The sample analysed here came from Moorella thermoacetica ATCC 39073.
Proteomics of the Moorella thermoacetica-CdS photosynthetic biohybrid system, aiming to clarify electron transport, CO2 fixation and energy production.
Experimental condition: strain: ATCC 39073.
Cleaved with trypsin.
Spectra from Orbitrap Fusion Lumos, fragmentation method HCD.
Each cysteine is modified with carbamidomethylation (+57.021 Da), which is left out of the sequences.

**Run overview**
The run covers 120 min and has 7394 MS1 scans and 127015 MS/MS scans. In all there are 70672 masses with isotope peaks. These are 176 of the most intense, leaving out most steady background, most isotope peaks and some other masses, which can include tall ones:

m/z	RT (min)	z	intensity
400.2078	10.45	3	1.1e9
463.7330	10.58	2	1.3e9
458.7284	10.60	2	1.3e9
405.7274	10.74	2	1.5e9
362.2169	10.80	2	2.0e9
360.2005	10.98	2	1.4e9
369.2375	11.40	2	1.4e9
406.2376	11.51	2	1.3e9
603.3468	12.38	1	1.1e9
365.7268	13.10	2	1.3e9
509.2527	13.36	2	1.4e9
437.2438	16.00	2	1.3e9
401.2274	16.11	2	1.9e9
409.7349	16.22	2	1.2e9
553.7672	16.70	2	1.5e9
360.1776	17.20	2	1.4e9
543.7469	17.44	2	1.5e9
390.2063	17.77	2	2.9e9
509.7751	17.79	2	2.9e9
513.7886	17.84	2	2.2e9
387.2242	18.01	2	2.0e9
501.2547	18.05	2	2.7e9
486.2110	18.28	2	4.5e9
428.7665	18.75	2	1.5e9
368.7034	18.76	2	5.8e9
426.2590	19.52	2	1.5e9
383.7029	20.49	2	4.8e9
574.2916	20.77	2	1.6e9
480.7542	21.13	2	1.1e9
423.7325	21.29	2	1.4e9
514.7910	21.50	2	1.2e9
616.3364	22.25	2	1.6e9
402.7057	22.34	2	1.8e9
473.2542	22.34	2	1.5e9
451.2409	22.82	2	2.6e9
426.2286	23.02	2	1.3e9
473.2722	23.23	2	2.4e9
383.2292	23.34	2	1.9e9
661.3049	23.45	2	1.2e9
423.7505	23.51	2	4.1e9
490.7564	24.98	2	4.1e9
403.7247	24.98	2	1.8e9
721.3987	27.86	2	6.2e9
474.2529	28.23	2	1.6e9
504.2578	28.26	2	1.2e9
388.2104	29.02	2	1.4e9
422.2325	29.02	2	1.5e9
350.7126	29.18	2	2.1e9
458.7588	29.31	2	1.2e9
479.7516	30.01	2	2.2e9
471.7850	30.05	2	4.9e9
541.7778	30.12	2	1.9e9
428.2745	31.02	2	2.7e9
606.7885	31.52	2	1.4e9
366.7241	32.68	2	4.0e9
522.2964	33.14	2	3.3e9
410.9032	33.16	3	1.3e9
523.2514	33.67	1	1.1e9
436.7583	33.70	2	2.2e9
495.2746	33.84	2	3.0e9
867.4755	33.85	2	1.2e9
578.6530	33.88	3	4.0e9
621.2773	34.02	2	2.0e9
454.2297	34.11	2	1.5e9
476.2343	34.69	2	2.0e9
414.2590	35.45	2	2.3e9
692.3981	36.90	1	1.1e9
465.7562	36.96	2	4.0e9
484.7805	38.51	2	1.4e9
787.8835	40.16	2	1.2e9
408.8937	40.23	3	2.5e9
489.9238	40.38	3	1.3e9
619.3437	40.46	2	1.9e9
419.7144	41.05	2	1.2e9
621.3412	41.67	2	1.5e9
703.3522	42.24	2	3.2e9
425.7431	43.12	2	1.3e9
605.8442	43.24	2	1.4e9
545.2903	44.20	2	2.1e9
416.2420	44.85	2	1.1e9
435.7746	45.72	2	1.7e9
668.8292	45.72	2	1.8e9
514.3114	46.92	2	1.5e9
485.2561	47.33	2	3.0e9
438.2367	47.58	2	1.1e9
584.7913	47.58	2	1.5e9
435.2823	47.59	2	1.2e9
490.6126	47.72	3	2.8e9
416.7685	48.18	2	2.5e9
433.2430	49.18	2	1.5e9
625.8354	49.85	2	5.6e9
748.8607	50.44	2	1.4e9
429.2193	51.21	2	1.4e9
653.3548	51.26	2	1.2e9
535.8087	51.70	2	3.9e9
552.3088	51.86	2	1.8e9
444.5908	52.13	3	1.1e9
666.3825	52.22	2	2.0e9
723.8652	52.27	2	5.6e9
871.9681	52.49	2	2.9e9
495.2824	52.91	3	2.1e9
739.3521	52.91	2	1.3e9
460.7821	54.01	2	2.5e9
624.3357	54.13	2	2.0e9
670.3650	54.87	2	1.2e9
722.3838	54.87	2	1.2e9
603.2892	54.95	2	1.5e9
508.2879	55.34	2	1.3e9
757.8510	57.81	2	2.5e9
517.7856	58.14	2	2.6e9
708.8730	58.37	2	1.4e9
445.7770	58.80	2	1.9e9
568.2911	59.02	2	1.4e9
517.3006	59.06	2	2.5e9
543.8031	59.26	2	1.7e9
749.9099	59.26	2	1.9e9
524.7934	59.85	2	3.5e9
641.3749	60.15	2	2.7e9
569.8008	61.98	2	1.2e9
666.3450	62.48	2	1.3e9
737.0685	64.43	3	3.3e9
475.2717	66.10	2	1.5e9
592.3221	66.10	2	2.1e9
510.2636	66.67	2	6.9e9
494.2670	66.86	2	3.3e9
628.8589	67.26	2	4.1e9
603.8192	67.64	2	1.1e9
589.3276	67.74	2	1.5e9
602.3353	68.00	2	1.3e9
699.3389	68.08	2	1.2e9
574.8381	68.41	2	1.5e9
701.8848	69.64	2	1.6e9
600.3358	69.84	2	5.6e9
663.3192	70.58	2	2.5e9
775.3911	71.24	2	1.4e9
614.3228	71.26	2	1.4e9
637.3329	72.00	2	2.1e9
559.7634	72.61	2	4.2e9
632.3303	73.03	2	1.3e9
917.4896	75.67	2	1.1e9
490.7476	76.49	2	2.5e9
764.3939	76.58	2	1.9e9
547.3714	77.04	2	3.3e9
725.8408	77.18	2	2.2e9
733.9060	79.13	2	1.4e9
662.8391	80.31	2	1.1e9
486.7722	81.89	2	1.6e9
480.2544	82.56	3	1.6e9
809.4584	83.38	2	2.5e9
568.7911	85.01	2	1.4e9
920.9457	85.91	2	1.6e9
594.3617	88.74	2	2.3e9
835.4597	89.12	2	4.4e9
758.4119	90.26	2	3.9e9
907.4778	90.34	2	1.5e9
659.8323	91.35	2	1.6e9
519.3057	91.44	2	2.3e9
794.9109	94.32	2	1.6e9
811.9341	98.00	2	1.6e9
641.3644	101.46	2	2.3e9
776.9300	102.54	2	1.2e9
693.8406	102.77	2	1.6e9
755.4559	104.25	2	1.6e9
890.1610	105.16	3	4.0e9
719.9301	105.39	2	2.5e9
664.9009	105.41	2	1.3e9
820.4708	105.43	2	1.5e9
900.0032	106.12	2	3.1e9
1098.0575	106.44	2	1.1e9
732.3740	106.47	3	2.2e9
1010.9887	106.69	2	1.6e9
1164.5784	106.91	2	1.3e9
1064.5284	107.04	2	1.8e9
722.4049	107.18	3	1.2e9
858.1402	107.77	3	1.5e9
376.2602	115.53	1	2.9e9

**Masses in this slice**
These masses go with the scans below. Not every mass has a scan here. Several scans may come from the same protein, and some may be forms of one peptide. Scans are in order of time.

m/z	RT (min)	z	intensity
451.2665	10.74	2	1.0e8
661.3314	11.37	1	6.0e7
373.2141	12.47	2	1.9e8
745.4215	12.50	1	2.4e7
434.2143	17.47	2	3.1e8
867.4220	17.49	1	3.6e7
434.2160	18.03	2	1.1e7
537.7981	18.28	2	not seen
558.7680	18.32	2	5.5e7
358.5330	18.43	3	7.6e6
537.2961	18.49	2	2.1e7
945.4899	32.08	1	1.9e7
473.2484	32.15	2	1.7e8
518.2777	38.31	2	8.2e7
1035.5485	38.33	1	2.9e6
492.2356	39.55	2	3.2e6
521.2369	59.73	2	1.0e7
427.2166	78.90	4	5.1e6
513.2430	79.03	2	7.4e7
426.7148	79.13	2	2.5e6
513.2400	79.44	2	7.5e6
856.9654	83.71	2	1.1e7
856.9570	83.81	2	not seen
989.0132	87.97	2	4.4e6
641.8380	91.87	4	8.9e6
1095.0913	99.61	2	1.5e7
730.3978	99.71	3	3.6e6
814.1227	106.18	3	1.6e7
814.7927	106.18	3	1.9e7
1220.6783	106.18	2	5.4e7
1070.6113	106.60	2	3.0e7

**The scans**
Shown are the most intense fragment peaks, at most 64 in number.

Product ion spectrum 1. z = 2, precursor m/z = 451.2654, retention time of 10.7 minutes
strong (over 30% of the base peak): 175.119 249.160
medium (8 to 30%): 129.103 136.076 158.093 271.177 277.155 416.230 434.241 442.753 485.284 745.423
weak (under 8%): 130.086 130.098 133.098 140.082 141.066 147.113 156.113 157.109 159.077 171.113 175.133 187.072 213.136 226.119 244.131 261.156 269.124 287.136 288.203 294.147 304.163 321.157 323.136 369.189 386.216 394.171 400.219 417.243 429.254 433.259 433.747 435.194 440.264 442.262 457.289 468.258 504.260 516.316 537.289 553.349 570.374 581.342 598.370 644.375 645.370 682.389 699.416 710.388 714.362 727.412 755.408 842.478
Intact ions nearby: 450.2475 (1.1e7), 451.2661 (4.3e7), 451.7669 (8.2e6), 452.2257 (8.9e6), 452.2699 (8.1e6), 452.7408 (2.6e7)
Candidates: {"RTGAVIER": "99%"}
Source protein: Elongation factor P (efp, Q2RI92)
Fragment assignments: y1 = 175.119, prec-NH3 2+ = 442.753, y1-NH3 = 158.093, b5 = 485.284, y7 = 745.423, b7 = 727.412, a7 = 699.416, y6 = 644.375, a6 = 570.374, b6 = 598.370, a5 = 457.289, b5-NH3 = 468.258, prec-H2O 2+ = 442.262, int. TG = 159.077, int. TG-H2O = 141.066, y1-H2O = 157.109, b4 = 386.216, y2-NH3 = 287.136, b7-NH3 = 710.388, b6-NH3 = 581.342, y2 = 304.163, y3 = 417.243, int. AV = 171.113, y4 = 516.316, y3-NH3 = 400.219, b4-NH3 = 369.189

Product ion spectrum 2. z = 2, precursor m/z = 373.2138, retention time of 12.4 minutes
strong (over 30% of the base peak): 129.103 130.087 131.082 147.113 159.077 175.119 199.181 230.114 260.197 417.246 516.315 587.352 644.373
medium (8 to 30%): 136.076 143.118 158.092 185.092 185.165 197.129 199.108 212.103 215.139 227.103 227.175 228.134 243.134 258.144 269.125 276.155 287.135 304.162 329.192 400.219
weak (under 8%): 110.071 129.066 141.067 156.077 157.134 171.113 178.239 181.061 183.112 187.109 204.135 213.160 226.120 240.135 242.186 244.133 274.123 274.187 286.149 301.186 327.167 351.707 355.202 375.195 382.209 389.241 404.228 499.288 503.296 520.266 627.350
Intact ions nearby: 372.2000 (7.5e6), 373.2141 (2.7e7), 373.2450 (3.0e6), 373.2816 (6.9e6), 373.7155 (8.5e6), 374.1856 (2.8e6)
Relative to scan 1, the neutral mass is about 156.10 Da lighter. Shared peaks include that scan's y1, y2, y3, y4 and y6. Shifted by that mass: that scan's b4 to 230.114 (b3 here).
Candidates: {"TGAVIER": "95%"}
Source protein: Elongation factor P (efp, Q2RI92)
Fragment assignments: y6 = 644.373, y1 = 175.119, b2 = 159.077, y3 = 417.246, y4 = 516.315, y5 = 587.352, a2 = 131.082, b3 = 230.114, y2 = 304.162, y2-NH3 = 287.135, int. AV-CO = 143.118, y3-NH3 = 400.219, int. IE-CO = 215.139, int. IE = 243.134, y1-NH3 = 158.092, int. VI-CO = 185.165, int. GAV = 228.134, b3-H2O = 212.103, int. AV = 171.113, int. GA = 129.066, b2-H2O = 141.067, int. VI = 213.160, y2-H2O = 286.149, y4-NH3 = 499.288, y6-NH3 = 627.350

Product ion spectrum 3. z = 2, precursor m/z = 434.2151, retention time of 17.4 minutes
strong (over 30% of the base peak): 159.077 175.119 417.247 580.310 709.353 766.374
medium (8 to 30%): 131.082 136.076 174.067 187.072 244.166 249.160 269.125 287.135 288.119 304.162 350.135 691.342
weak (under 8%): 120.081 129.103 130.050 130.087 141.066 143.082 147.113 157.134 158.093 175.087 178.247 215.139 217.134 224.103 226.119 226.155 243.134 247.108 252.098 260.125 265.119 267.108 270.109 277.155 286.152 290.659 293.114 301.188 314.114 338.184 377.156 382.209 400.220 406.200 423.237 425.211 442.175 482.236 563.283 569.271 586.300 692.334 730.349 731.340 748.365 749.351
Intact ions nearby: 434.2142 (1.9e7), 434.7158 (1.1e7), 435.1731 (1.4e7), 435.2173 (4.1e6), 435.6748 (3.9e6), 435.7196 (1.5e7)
Candidates: {"TGEYIER": "99%"}
Source protein: Elongation factor P (efp, Q2RI92)
Fragment assignments: y4 = 580.310, y6 = 766.374, y5 = 709.353, y1 = 175.119, b2 = 159.077, y3 = 417.247, a2 = 131.082, y2 = 304.162, imm. Y = 136.076, b3 = 288.119, y5-H2O = 691.342, y2-NH3 = 287.135, int. GE = 187.072, int. YI-CO = 249.160, int. GEY = 350.135, b3-H2O = 270.109, b2-H2O = 141.066, y3-NH3 = 400.220, int. EY = 293.114, y6-H2O = 748.365, y1-NH3 = 158.093, y4-NH3 = 563.283, int. EY-CO = 265.119, prec-H2O 2+ = 425.211, int. IE = 243.134, int. YI = 277.155, y6-NH3 = 749.351, a3 = 260.125, y2-H2O = 286.152, int. EYI = 406.200, int. IE-CO = 215.139, y4 2+ = 290.659

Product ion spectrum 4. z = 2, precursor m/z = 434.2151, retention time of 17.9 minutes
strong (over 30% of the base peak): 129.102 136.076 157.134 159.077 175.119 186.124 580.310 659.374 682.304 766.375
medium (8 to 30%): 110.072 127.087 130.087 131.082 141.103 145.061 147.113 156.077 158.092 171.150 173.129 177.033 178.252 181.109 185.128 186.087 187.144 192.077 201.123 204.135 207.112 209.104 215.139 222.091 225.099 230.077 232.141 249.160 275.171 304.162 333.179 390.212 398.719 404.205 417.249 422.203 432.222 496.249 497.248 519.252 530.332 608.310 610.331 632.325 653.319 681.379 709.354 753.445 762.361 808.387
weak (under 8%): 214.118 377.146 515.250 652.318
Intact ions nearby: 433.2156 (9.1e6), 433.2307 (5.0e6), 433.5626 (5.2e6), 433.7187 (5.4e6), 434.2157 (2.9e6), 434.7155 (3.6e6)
The same precursor as scan 3. The peaks in common include scan 3's b2, y1, y2, y3, y4, y5 and y6.
Candidates: {"TGEYIER": "99%"}
Source protein: Elongation factor P (efp, Q2RI92)
Fragment assignments: imm. Y = 136.076, y1 = 175.119, y4 = 580.310, y6 = 766.375, b2 = 159.077, a2 = 131.082, y5 = 709.354, y3 = 417.249, y1-NH3 = 158.092, y2 = 304.162

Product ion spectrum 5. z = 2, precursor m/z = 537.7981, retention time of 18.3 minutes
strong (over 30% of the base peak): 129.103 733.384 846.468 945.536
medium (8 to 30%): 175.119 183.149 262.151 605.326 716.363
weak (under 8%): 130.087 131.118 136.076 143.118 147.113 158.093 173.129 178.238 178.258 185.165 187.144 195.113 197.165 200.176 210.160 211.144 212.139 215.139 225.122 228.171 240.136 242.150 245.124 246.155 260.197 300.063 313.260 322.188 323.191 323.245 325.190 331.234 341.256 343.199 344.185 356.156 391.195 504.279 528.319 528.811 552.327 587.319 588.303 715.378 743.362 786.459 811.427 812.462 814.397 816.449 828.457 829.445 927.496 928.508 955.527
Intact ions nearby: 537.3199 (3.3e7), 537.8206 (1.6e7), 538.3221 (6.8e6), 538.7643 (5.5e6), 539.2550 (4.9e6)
Candidates: {"KEQLEDAIK selected as M+1": "55%"}
Source protein: Elongation factor P (efp, Q2RI92), if the peptide is right
Fragment assignments: y1-H2O = 129.103, y1 = 147.113, y1-NH3 = 130.087, b7 = 814.397, b8 M+1 = 928.508, y2 = 260.197, b8 = 927.496, b6 = 743.362, y7 = 816.449, y3 = 331.234, b2-H2O = 240.136

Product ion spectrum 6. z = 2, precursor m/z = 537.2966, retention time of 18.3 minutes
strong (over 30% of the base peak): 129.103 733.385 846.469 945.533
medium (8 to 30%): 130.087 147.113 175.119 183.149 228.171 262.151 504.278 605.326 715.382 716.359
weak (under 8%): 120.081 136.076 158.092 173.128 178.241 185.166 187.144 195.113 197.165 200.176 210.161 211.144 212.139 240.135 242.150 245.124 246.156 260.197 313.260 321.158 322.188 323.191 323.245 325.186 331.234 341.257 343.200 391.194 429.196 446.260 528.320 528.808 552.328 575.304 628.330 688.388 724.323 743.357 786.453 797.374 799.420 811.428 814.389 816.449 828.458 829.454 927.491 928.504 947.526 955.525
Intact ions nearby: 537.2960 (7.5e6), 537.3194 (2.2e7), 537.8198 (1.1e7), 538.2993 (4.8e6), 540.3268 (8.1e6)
Candidates: {"KEQLEDAIK": "90%"}
Source protein: Elongation factor P (efp, Q2RI92)
Fragment assignments: y1-H2O = 129.103, y1 = 147.113, y1-NH3 = 130.087, b7 = 814.389, y7 = 816.449, y3 = 331.234, b6 = 743.357, b2-H2O = 240.135, y2 = 260.197, y7-NH3 = 799.420, y6 = 688.388, y5 = 575.304, y4 = 446.260, b7-NH3 = 797.374, b5 = 628.330

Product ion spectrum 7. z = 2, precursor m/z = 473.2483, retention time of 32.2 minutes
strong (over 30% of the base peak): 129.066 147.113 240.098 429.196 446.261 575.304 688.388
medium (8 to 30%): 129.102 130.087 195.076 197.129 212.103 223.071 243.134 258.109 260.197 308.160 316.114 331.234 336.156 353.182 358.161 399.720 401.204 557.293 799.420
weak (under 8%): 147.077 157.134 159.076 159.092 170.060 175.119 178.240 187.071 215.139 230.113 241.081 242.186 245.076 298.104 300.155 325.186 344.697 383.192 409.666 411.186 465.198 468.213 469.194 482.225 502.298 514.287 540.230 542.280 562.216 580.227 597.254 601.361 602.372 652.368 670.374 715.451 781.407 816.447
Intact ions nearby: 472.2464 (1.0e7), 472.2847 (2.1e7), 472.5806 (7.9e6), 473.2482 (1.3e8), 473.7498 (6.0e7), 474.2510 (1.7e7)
Compared with scan 6, this peptide measures about 128.10 Da lighter. Shared peaks include that scan's y1, y2, y3, y4, y5, y6 and y7.
Candidates: {"EQLEDAIK": "99%"}
Source protein: Elongation factor P (efp, Q2RI92)
Fragment assignments: y6 = 688.388, y5 = 575.304, b2-H2O = 240.098, y4 = 446.261, y1 = 147.113, int. LEDA = 429.196, y5-H2O = 557.293, y3 = 331.234, y2 = 260.197, y1-NH3 = 130.087, int. EDA = 316.114, int. LED = 358.161, y7-NH3 = 799.420, y1-H2O = 129.102, b3-H2O = 353.182, int. LE = 243.134, b2 = 258.109, y7-H2O 2+ = 399.720, b2-NH3 = 241.081, a2 = 230.113, y6 2+ = 344.697, int. DAI = 300.155, int. DA-CO = 159.076, y6-H2O = 670.374, int. EDA-H2O = 298.104, int. LE-CO = 215.139, int. ED = 245.076, y2-H2O = 242.186, b5-H2O = 597.254, b4-H2O = 482.225, int. DA = 187.071, y7 = 816.447

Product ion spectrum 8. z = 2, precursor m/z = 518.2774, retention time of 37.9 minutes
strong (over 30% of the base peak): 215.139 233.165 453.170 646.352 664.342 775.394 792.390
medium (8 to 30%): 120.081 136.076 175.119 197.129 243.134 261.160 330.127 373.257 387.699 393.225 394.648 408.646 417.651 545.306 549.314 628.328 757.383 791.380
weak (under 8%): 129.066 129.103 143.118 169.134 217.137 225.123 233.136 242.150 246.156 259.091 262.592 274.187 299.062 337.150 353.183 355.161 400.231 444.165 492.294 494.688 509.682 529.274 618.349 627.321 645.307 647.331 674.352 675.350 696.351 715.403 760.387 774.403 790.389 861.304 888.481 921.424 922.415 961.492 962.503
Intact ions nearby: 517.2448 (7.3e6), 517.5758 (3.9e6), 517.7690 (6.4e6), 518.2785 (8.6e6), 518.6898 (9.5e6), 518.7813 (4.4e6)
Candidates: {"FIETGDVVR": "99%"}
Source protein: Elongation factor P (efp, Q2RI92)
Fragment assignments: y7 = 775.394, a2 = 233.165, int. IE-CO = 215.139, y6 = 646.352, imm. F = 120.081, y1 = 175.119, y7-H2O = 757.383, b2 = 261.160, y3 = 373.257, y5 = 545.306, int. IE = 243.134, y8 = 888.481, int. IE-H2O = 225.123, y2 = 274.187

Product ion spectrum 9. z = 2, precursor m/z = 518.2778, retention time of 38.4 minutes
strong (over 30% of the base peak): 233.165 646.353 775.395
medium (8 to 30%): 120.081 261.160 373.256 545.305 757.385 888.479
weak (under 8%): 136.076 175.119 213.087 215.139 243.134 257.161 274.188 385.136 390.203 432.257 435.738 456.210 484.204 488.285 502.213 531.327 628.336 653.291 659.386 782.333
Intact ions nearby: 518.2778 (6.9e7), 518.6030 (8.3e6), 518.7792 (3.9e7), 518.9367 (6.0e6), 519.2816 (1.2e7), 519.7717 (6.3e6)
Same precursor as scan 8 and at about the same time. Recurring here: that scan's b2, y1, y2, y3, y5, y6, y7 and y8.
Candidates: {"FIETGDVVR": "99%"}
Source protein: Elongation factor P (efp, Q2RI92)
Fragment assignments: y7 = 775.395, a2 = 233.165, y6 = 646.353, imm. F = 120.081, y7-H2O = 757.385, b2 = 261.160, y5 = 545.305, y3 = 373.256, y8 = 888.479, y1 = 175.119, int. IE = 243.134, int. IE-CO = 215.139, y2 = 274.188, y4 = 488.285, b3 = 390.203, y6-H2O = 628.336, y2-NH3 = 257.161, y8-H2O 2+ = 435.738

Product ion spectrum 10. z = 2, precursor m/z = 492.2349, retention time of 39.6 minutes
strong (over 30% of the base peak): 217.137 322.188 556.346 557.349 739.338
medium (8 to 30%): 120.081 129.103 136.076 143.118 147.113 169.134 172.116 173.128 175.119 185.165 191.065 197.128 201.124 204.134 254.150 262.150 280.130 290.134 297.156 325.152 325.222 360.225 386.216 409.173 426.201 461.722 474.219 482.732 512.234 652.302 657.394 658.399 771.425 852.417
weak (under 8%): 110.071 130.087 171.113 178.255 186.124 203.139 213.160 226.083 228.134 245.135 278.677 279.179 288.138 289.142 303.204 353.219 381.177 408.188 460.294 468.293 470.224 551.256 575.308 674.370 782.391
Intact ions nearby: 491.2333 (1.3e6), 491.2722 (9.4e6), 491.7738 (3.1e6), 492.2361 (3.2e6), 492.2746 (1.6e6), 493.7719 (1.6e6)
Candidates: {"MISTNDFR": "99%"}
Source protein: Elongation factor P (efp, Q2RI92)
Fragment assignments: y6 = 739.338, a2 = 217.137, y2 = 322.188, y1 = 175.119, y7 = 852.417, imm. F = 120.081, y5 = 652.302, b2 = 245.135, y4 = 551.256

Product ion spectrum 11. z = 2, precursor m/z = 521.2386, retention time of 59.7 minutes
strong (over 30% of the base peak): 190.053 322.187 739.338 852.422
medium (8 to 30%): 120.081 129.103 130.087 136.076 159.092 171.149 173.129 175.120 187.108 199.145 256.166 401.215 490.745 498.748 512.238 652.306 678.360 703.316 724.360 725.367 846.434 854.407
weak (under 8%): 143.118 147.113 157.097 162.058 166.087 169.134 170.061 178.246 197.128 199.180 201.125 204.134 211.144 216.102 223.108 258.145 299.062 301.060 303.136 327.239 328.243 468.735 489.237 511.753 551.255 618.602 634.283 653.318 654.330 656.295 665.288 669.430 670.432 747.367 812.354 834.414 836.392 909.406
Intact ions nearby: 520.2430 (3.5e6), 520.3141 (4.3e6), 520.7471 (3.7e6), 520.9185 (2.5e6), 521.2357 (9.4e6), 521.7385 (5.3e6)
Compared with scan 10, this peptide measures about 58.01 Da heavier. Shared peaks include that scan's y1, y2, y4, y5, y6 and y7. Moved by the same mass: scan 10's b2 to 303.136.
Candidates: {"[Acetyl]-M[Oxidation]ISTNDFR": "99%"}
Source protein: Elongation factor P (efp, Q2RI92)
Fragment assignments: b1 = 190.053, y7 = 852.422, y6 = 739.338, y2 = 322.187, y5 = 652.306, y1 = 175.120, imm. F = 120.081, int. IS-CO = 173.129, prec-CH4SO 2+ = 489.237, int. IS = 201.125, y7-H2O = 834.414, a1 = 162.058, y4 = 551.255, b2 = 303.136

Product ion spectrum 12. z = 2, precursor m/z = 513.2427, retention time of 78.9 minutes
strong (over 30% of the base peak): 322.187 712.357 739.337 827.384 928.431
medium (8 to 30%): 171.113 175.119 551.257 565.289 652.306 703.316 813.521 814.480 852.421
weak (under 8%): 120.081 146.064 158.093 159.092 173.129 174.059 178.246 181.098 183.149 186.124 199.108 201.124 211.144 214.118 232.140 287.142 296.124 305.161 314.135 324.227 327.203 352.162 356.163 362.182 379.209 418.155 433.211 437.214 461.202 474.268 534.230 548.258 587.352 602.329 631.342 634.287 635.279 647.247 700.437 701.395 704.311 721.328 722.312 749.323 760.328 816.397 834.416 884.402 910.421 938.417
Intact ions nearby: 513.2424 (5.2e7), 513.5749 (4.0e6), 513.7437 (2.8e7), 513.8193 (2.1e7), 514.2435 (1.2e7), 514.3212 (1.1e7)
Relative to scan 11, this peptide measures about 15.99 Da lighter. Recurring here: that scan's y1, y2, y4, y5, y6 and y7. Moved by the same mass: that scan's b1 to 174.059, b2 to 287.142.
Candidates: {"[Acetyl]-MISTNDFR": "99%"}
Source protein: Elongation factor P (efp, Q2RI92)
Fragment assignments: y6 = 739.337, y2 = 322.187, y5 = 652.306, y7 = 852.421, y1 = 175.119, y4 = 551.257, b2 = 287.142, a1 = 146.064, imm. F = 120.081, y6-H2O = 721.328, int. IS = 201.124, int. IS-CO = 173.129, b1 = 174.059, y6-NH3 = 722.312, y3 = 437.214, b3-H2O = 356.163, y5-NH3 = 635.279, y4-NH3 = 534.230, y7-H2O = 834.416, y1-NH3 = 158.093, int. STND = 418.155, y2-NH3 = 305.161
Likely interfering peptide: NVLLIALDR (2+), giving b2 = 214.118, b3 = 327.203, y4 = 474.268, y5 = 587.352, y6 = 700.437, y7 = 813.521

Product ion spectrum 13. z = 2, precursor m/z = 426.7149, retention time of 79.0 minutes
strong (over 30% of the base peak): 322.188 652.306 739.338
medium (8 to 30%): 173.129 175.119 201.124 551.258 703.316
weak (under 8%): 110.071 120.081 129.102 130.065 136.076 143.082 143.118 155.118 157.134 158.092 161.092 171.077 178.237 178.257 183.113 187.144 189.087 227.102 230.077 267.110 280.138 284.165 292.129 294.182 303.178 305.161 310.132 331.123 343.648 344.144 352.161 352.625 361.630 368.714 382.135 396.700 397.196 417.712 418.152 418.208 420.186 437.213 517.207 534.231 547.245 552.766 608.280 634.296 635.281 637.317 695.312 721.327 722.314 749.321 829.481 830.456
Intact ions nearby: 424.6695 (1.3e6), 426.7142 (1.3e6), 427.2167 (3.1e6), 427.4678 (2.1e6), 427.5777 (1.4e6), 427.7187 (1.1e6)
Relative to scan 10, this peptide measures about 131.04 Da lighter. Recurring here: scan 10's y1, y2, y4, y5 and y6.
Candidates: {"ISTNDFR": "99%"}
Source protein: Elongation factor P (efp, Q2RI92)
Fragment assignments: y6 = 739.338, y2 = 322.188, y5 = 652.306, a2 = 173.129, y1 = 175.119, y4 = 551.258, b2 = 201.124, y6-H2O = 721.327, y6-NH3 = 722.314, y3 = 437.213, y2-NH3 = 305.161, imm. F = 120.081, y4-NH3 = 534.231, b2-H2O = 183.113, y5-NH3 = 635.281, y1-NH3 = 158.092, prec-H2O 2+ = 417.712, int. TND = 331.123, y3-NH3 = 420.186, int. ST = 189.087, int. ST-CO = 161.092, y5-H2O = 634.296, int. ST-H2O = 171.077, int. ND = 230.077

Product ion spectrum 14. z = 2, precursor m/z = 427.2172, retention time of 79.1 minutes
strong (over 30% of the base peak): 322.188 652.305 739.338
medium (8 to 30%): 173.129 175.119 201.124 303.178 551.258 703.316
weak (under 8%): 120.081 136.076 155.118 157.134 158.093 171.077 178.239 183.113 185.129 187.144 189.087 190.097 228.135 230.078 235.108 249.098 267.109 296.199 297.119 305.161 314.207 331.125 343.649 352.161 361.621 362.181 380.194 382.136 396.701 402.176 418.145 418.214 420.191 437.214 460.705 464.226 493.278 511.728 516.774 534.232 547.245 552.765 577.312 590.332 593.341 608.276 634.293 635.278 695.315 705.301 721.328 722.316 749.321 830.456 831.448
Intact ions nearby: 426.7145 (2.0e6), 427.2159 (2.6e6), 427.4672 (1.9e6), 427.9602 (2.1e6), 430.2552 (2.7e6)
Candidates: {"ISTNDFR selected as M+1": "99%"}
Source protein: Elongation factor P (efp, Q2RI92)
Fragment assignments: y6 = 739.338, y2 = 322.188, y5 = 652.305, a2 = 173.129, y1 = 175.119, b2 = 201.124, y4 = 551.258, b2-H2O = 183.113, y6-NH3 = 722.316, y3 = 437.214, y2-NH3 = 305.161, y6-H2O = 721.328, y1-NH3 = 158.093, y4-NH3 = 534.232, imm. F = 120.081, int. TND = 331.125, y5-NH3 = 635.278, int. ST-H2O = 171.077, y3-NH3 = 420.191, int. ND = 230.078, y5-H2O = 634.293, int. ST = 189.087

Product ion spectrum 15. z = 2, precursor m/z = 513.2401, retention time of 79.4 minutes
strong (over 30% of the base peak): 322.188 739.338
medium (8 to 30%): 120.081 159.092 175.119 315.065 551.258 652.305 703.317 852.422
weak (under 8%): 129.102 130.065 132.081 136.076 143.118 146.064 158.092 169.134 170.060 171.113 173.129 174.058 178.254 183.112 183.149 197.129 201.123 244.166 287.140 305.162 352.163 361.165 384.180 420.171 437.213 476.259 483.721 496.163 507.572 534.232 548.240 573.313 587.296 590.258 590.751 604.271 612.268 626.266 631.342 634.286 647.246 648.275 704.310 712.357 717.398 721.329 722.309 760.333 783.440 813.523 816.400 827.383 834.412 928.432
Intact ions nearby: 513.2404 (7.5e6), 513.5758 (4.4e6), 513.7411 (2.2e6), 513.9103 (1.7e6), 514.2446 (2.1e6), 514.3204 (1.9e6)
Same precursor as scan 12. The peaks in common include that scan's b2, y1, y2, y3, y4, y5, y6 and y7.
Candidates: {"[Acetyl]-MISTNDFR": "99%"}
Source protein: Elongation factor P (efp, Q2RI92)
Fragment assignments: y6 = 739.338, y2 = 322.188, y5 = 652.305, y7 = 852.422, y1 = 175.119, y4 = 551.258, imm. F = 120.081, b2 = 287.140, a1 = 146.064, int. IS = 201.123, y6-H2O = 721.329, int. IS-CO = 173.129, y6-NH3 = 722.309, y3 = 437.213, b1 = 174.058, y7-H2O = 834.412, int. IS-H2O = 183.112, y1-NH3 = 158.092, y4-NH3 = 534.232, y2-NH3 = 305.162, y6-H2O 2+ = 361.165

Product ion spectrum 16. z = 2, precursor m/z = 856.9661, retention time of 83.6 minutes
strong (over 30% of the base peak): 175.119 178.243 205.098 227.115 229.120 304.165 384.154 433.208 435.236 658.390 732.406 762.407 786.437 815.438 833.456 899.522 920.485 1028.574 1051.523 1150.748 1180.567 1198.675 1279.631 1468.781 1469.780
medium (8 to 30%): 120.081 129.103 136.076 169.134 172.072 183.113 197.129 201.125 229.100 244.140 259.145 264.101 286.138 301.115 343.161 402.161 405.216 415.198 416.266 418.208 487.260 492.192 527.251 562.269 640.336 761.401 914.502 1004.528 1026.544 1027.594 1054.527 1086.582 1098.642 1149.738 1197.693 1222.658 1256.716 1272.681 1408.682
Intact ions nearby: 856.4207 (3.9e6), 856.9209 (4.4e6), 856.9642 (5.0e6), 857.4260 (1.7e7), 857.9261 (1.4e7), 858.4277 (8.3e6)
Candidates: {"NGETIGIELPNSVELK": "90%"}
Source protein: Elongation factor P (efp, Q2RI92)
Fragment assignments: y7 = 786.437, y11 = 1198.675, y9 = 1028.574, b4-H2O = 384.154, y8 = 899.522, b3 = 301.115, y1-H2O = 129.103, b2 = 172.072, b4 = 402.161

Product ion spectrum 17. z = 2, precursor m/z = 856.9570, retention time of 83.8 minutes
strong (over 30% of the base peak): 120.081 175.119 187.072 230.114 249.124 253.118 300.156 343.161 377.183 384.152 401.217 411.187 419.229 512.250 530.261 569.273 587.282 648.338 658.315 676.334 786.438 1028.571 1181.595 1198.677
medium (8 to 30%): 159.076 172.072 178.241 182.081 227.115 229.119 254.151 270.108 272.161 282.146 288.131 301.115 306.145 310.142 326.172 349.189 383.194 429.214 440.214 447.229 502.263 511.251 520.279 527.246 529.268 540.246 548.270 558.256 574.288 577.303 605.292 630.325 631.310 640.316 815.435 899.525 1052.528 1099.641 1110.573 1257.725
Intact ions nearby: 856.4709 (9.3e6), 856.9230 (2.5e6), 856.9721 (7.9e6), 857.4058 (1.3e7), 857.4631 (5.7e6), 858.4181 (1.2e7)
Same precursor as scan 16 and at about the same time. The peaks in common include that scan's b2, b3, y7, y8, y9 and y11.
Candidates: {"NGETIGIELPNSVELK": "90%"}
Source protein: Elongation factor P (efp, Q2RI92)
Fragment assignments: y7 = 786.438, y11 = 1198.677, b4-H2O = 384.152, y9 = 1028.571, b3 = 301.115, b2 = 172.072, y8 = 899.525

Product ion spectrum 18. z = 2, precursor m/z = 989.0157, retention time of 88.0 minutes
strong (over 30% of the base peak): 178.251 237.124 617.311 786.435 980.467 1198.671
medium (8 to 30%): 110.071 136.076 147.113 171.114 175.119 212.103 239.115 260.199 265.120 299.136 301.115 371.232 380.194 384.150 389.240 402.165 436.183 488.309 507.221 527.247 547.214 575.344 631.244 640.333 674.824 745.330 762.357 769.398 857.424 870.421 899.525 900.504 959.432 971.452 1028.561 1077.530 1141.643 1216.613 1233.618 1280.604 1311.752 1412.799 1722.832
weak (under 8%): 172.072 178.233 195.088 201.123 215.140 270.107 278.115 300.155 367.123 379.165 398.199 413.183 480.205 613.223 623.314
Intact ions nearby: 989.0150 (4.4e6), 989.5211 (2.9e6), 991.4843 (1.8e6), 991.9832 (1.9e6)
Relative to scan 16, the neutral mass is about 264.10 Da heavier. Recurring here: that scan's y7, y8, y9 and y11. Shifted by that mass: scan 16's b2 to 436.183 (b4 here).
Candidates: {"TYNGETIGIELPNSVELK": "99%"}
Source protein: Elongation factor P (efp, Q2RI92)
Fragment assignments: y7 = 786.435, y11 = 1198.671, a2 = 237.124, y9 = 1028.561, y8 = 899.525, int. PNSVE = 527.247, b2 = 265.120, y13 = 1412.799, imm. Y = 136.076, y10 = 1141.643, y12 = 1311.752, int. PNSVEL = 640.333, y3 = 389.240, int. NGE = 301.115, y5 = 575.344, int. PNS = 299.136, y2 = 260.199, y3-H2O = 371.232, int. PN = 212.103, b5-H2O = 547.214, y4 = 488.309, int. NGET = 402.165, y1 = 147.113, y7-NH3 = 769.398, int. IG = 171.114, b4 = 436.183, b3 = 379.165, int. NG = 172.072, int. YN = 278.115, int. GIE = 300.155, int. TI = 215.140

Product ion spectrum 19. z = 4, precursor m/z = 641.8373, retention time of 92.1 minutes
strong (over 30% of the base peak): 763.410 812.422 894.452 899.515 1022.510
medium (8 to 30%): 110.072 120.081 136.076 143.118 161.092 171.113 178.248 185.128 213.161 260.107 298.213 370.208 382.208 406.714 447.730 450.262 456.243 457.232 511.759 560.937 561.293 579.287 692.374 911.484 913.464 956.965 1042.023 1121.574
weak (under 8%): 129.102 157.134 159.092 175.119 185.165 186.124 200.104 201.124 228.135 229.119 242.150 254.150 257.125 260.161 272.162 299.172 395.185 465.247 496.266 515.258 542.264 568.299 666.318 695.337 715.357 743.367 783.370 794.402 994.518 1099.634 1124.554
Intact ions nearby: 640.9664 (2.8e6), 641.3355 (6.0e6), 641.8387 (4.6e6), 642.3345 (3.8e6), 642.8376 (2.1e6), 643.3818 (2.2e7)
Candidates: not identified

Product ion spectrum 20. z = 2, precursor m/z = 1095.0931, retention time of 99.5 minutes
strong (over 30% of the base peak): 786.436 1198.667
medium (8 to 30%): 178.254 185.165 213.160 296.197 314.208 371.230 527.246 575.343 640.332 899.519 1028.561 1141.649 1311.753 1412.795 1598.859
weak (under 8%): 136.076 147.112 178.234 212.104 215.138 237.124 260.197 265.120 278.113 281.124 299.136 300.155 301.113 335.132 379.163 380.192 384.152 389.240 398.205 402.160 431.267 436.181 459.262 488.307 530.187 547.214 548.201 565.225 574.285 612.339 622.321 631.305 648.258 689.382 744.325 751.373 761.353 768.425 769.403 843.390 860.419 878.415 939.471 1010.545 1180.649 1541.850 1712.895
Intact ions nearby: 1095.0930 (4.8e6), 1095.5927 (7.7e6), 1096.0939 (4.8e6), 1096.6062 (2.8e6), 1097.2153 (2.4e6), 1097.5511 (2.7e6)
Against scan 18, this peptide measures about 212.15 Da heavier. The peaks in common include scan 18's y5, y7, y8, y9, y10, y11, y12 and y13.
Candidates: {"VLTYNGETIGIELPNSVELK": "99%"}
Source protein: Elongation factor P (efp, Q2RI92)
Fragment assignments: y7 = 786.436, y11 = 1198.667, y8 = 899.519, y9 = 1028.561, y13 = 1412.795, y12 = 1311.753, b2 = 213.160, b3-H2O = 296.197, int. PNSVEL = 640.332, y15 = 1598.859, y10 = 1141.649, int. PNSVE = 527.246, b3 = 314.208, a2 = 185.165, y3-H2O = 371.230, y5 = 575.343, int. TY-CO = 237.124, y9-H2O = 1010.545, y3 = 389.240, y16 = 1712.895, int. TY = 265.120, b8-H2O = 860.419, y2 = 260.197, imm. Y = 136.076, int. PNS = 299.136, int. PN = 212.104, int. TYN = 379.163, y7-H2O = 768.425, y7-NH3 = 769.403, int. YN = 278.113, y4 = 488.307, b6-NH3 = 631.305, y1 = 147.112, int. NGE = 301.113, int. LT = 215.138, int. PNSV = 398.205, b4-H2O = 459.262, b5-NH3 = 574.285, y14 = 1541.850, y6 = 689.382, int. PNS-H2O = 281.124, int. TYNG = 436.181, int. NGET = 402.160, int. YNG = 335.132, y11-H2O = 1180.649, int. GIE = 300.155

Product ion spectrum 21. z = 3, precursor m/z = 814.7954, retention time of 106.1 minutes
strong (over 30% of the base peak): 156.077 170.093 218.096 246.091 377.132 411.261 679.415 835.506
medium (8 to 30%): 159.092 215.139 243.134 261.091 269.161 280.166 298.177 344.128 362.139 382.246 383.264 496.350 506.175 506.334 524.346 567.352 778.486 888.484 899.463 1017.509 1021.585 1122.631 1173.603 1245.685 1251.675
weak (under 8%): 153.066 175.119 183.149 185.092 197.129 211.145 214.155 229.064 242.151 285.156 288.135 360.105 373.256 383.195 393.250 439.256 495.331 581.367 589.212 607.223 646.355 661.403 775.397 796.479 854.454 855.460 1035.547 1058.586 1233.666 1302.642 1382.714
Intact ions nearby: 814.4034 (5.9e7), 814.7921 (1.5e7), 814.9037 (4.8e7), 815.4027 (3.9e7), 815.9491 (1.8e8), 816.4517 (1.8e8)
Candidates: {"NAVLETGAVIQVPLFIETGDVVR selected as M+2": "90%"}
Source protein: Elongation factor P (efp, Q2RI92)
Fragment assignments: y11 = 1245.685, y8 = 888.484, b3 = 285.156, y1 = 175.119, y9 = 1035.547, b9 = 855.460, y7 = 775.397, y6 = 646.355, y3 = 373.256

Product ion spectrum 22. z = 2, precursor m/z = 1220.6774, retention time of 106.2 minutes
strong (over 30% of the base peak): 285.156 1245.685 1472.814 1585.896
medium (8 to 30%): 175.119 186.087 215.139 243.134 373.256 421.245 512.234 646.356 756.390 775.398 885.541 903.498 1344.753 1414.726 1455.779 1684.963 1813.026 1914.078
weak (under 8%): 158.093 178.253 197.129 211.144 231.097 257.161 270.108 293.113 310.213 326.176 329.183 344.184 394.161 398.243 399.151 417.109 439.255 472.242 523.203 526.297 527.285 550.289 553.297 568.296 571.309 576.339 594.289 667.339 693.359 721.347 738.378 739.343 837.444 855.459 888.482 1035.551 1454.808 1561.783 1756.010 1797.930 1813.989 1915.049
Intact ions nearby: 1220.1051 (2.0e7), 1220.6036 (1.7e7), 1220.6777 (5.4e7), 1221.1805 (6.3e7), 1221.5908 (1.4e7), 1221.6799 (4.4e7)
Compared with scan 9, this peptide measures about 1404.80 Da heavier. The peaks in common include scan 9's y1, y3, y6, y7 and y8.
Candidates: {"NAVLETGAVIQVPLFIETGDVVR": "99%"}
Source protein: Elongation factor P (efp, Q2RI92)
Fragment assignments: y11 = 1245.685, y14 = 1585.896, y13 = 1472.814, b3 = 285.156, y12 = 1344.753, y15 = 1684.963, y3 = 373.256, y17 = 1813.026, int. LE = 243.134, y6 = 646.356, b8 = 756.390, int. LE-CO = 215.139, y18 = 1914.078, y13-NH3 = 1455.779, b2 = 186.087, y1 = 175.119, y7 = 775.398, y16 = 1756.010, b9 = 855.459, b4 = 398.243, int. VPL = 310.213, b8-H2O = 738.378, y8 = 888.482, int. ET = 231.097, a2 = 158.093, int. VP = 197.129, y9 = 1035.551, b5 = 527.285, int. LET = 344.184, b9-H2O = 837.444, a3 = 257.161, int. PL = 211.144, int. TGAV = 329.183, y13-H2O = 1454.808, b7-H2O = 667.339

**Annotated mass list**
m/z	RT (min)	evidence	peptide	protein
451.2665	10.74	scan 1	RTGAVIER	efp
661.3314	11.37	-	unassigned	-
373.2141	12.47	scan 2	TGAVIER	efp
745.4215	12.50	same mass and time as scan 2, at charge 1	TGAVIER	efp
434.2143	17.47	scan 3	TGEYIER	efp
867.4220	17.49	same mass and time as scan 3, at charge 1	TGEYIER	efp
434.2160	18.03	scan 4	TGEYIER	efp
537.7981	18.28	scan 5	KEQLEDAIK selected as M+1 (uncertain)	efp, if the peptide is right
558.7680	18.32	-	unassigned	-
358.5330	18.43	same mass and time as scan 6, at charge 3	KEQLEDAIK	efp
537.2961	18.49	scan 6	KEQLEDAIK	efp
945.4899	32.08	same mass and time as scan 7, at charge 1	EQLEDAIK	efp
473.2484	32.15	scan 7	EQLEDAIK	efp
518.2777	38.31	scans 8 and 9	FIETGDVVR	efp
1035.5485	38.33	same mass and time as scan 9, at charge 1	FIETGDVVR	efp
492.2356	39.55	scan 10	MISTNDFR	efp
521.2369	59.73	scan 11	[Acetyl]-M[Oxidation]ISTNDFR	efp
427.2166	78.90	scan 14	ISTNDFR selected as M+1	efp
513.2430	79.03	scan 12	[Acetyl]-MISTNDFR	efp
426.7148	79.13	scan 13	ISTNDFR	efp
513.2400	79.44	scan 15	[Acetyl]-MISTNDFR	efp
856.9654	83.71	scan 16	NGETIGIELPNSVELK	efp
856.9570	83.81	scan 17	NGETIGIELPNSVELK	efp
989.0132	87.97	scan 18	TYNGETIGIELPNSVELK	efp
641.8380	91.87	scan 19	unassigned	-
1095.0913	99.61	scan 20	VLTYNGETIGIELPNSVELK	efp
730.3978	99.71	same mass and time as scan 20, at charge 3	VLTYNGETIGIELPNSVELK	efp
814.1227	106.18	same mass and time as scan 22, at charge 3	NAVLETGAVIQVPLFIETGDVVR	efp
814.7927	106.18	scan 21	NAVLETGAVIQVPLFIETGDVVR selected as M+2	efp
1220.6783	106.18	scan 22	NAVLETGAVIQVPLFIETGDVVR	efp
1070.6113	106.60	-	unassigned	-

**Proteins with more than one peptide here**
- Scans 1, 2, 3, 4, 6, 7, 8, 9, 10, 11, 12, 13, 14, 15, 16, 17, 18, 20, 21 and 22: 12 peptides of Elongation factor P (efp, Q2RI92). These scans cover residues 1-8, 45-52, 95-103, 113-132, 151-173 and 178-184 of its 185 residues. Scan 5 may belong here too.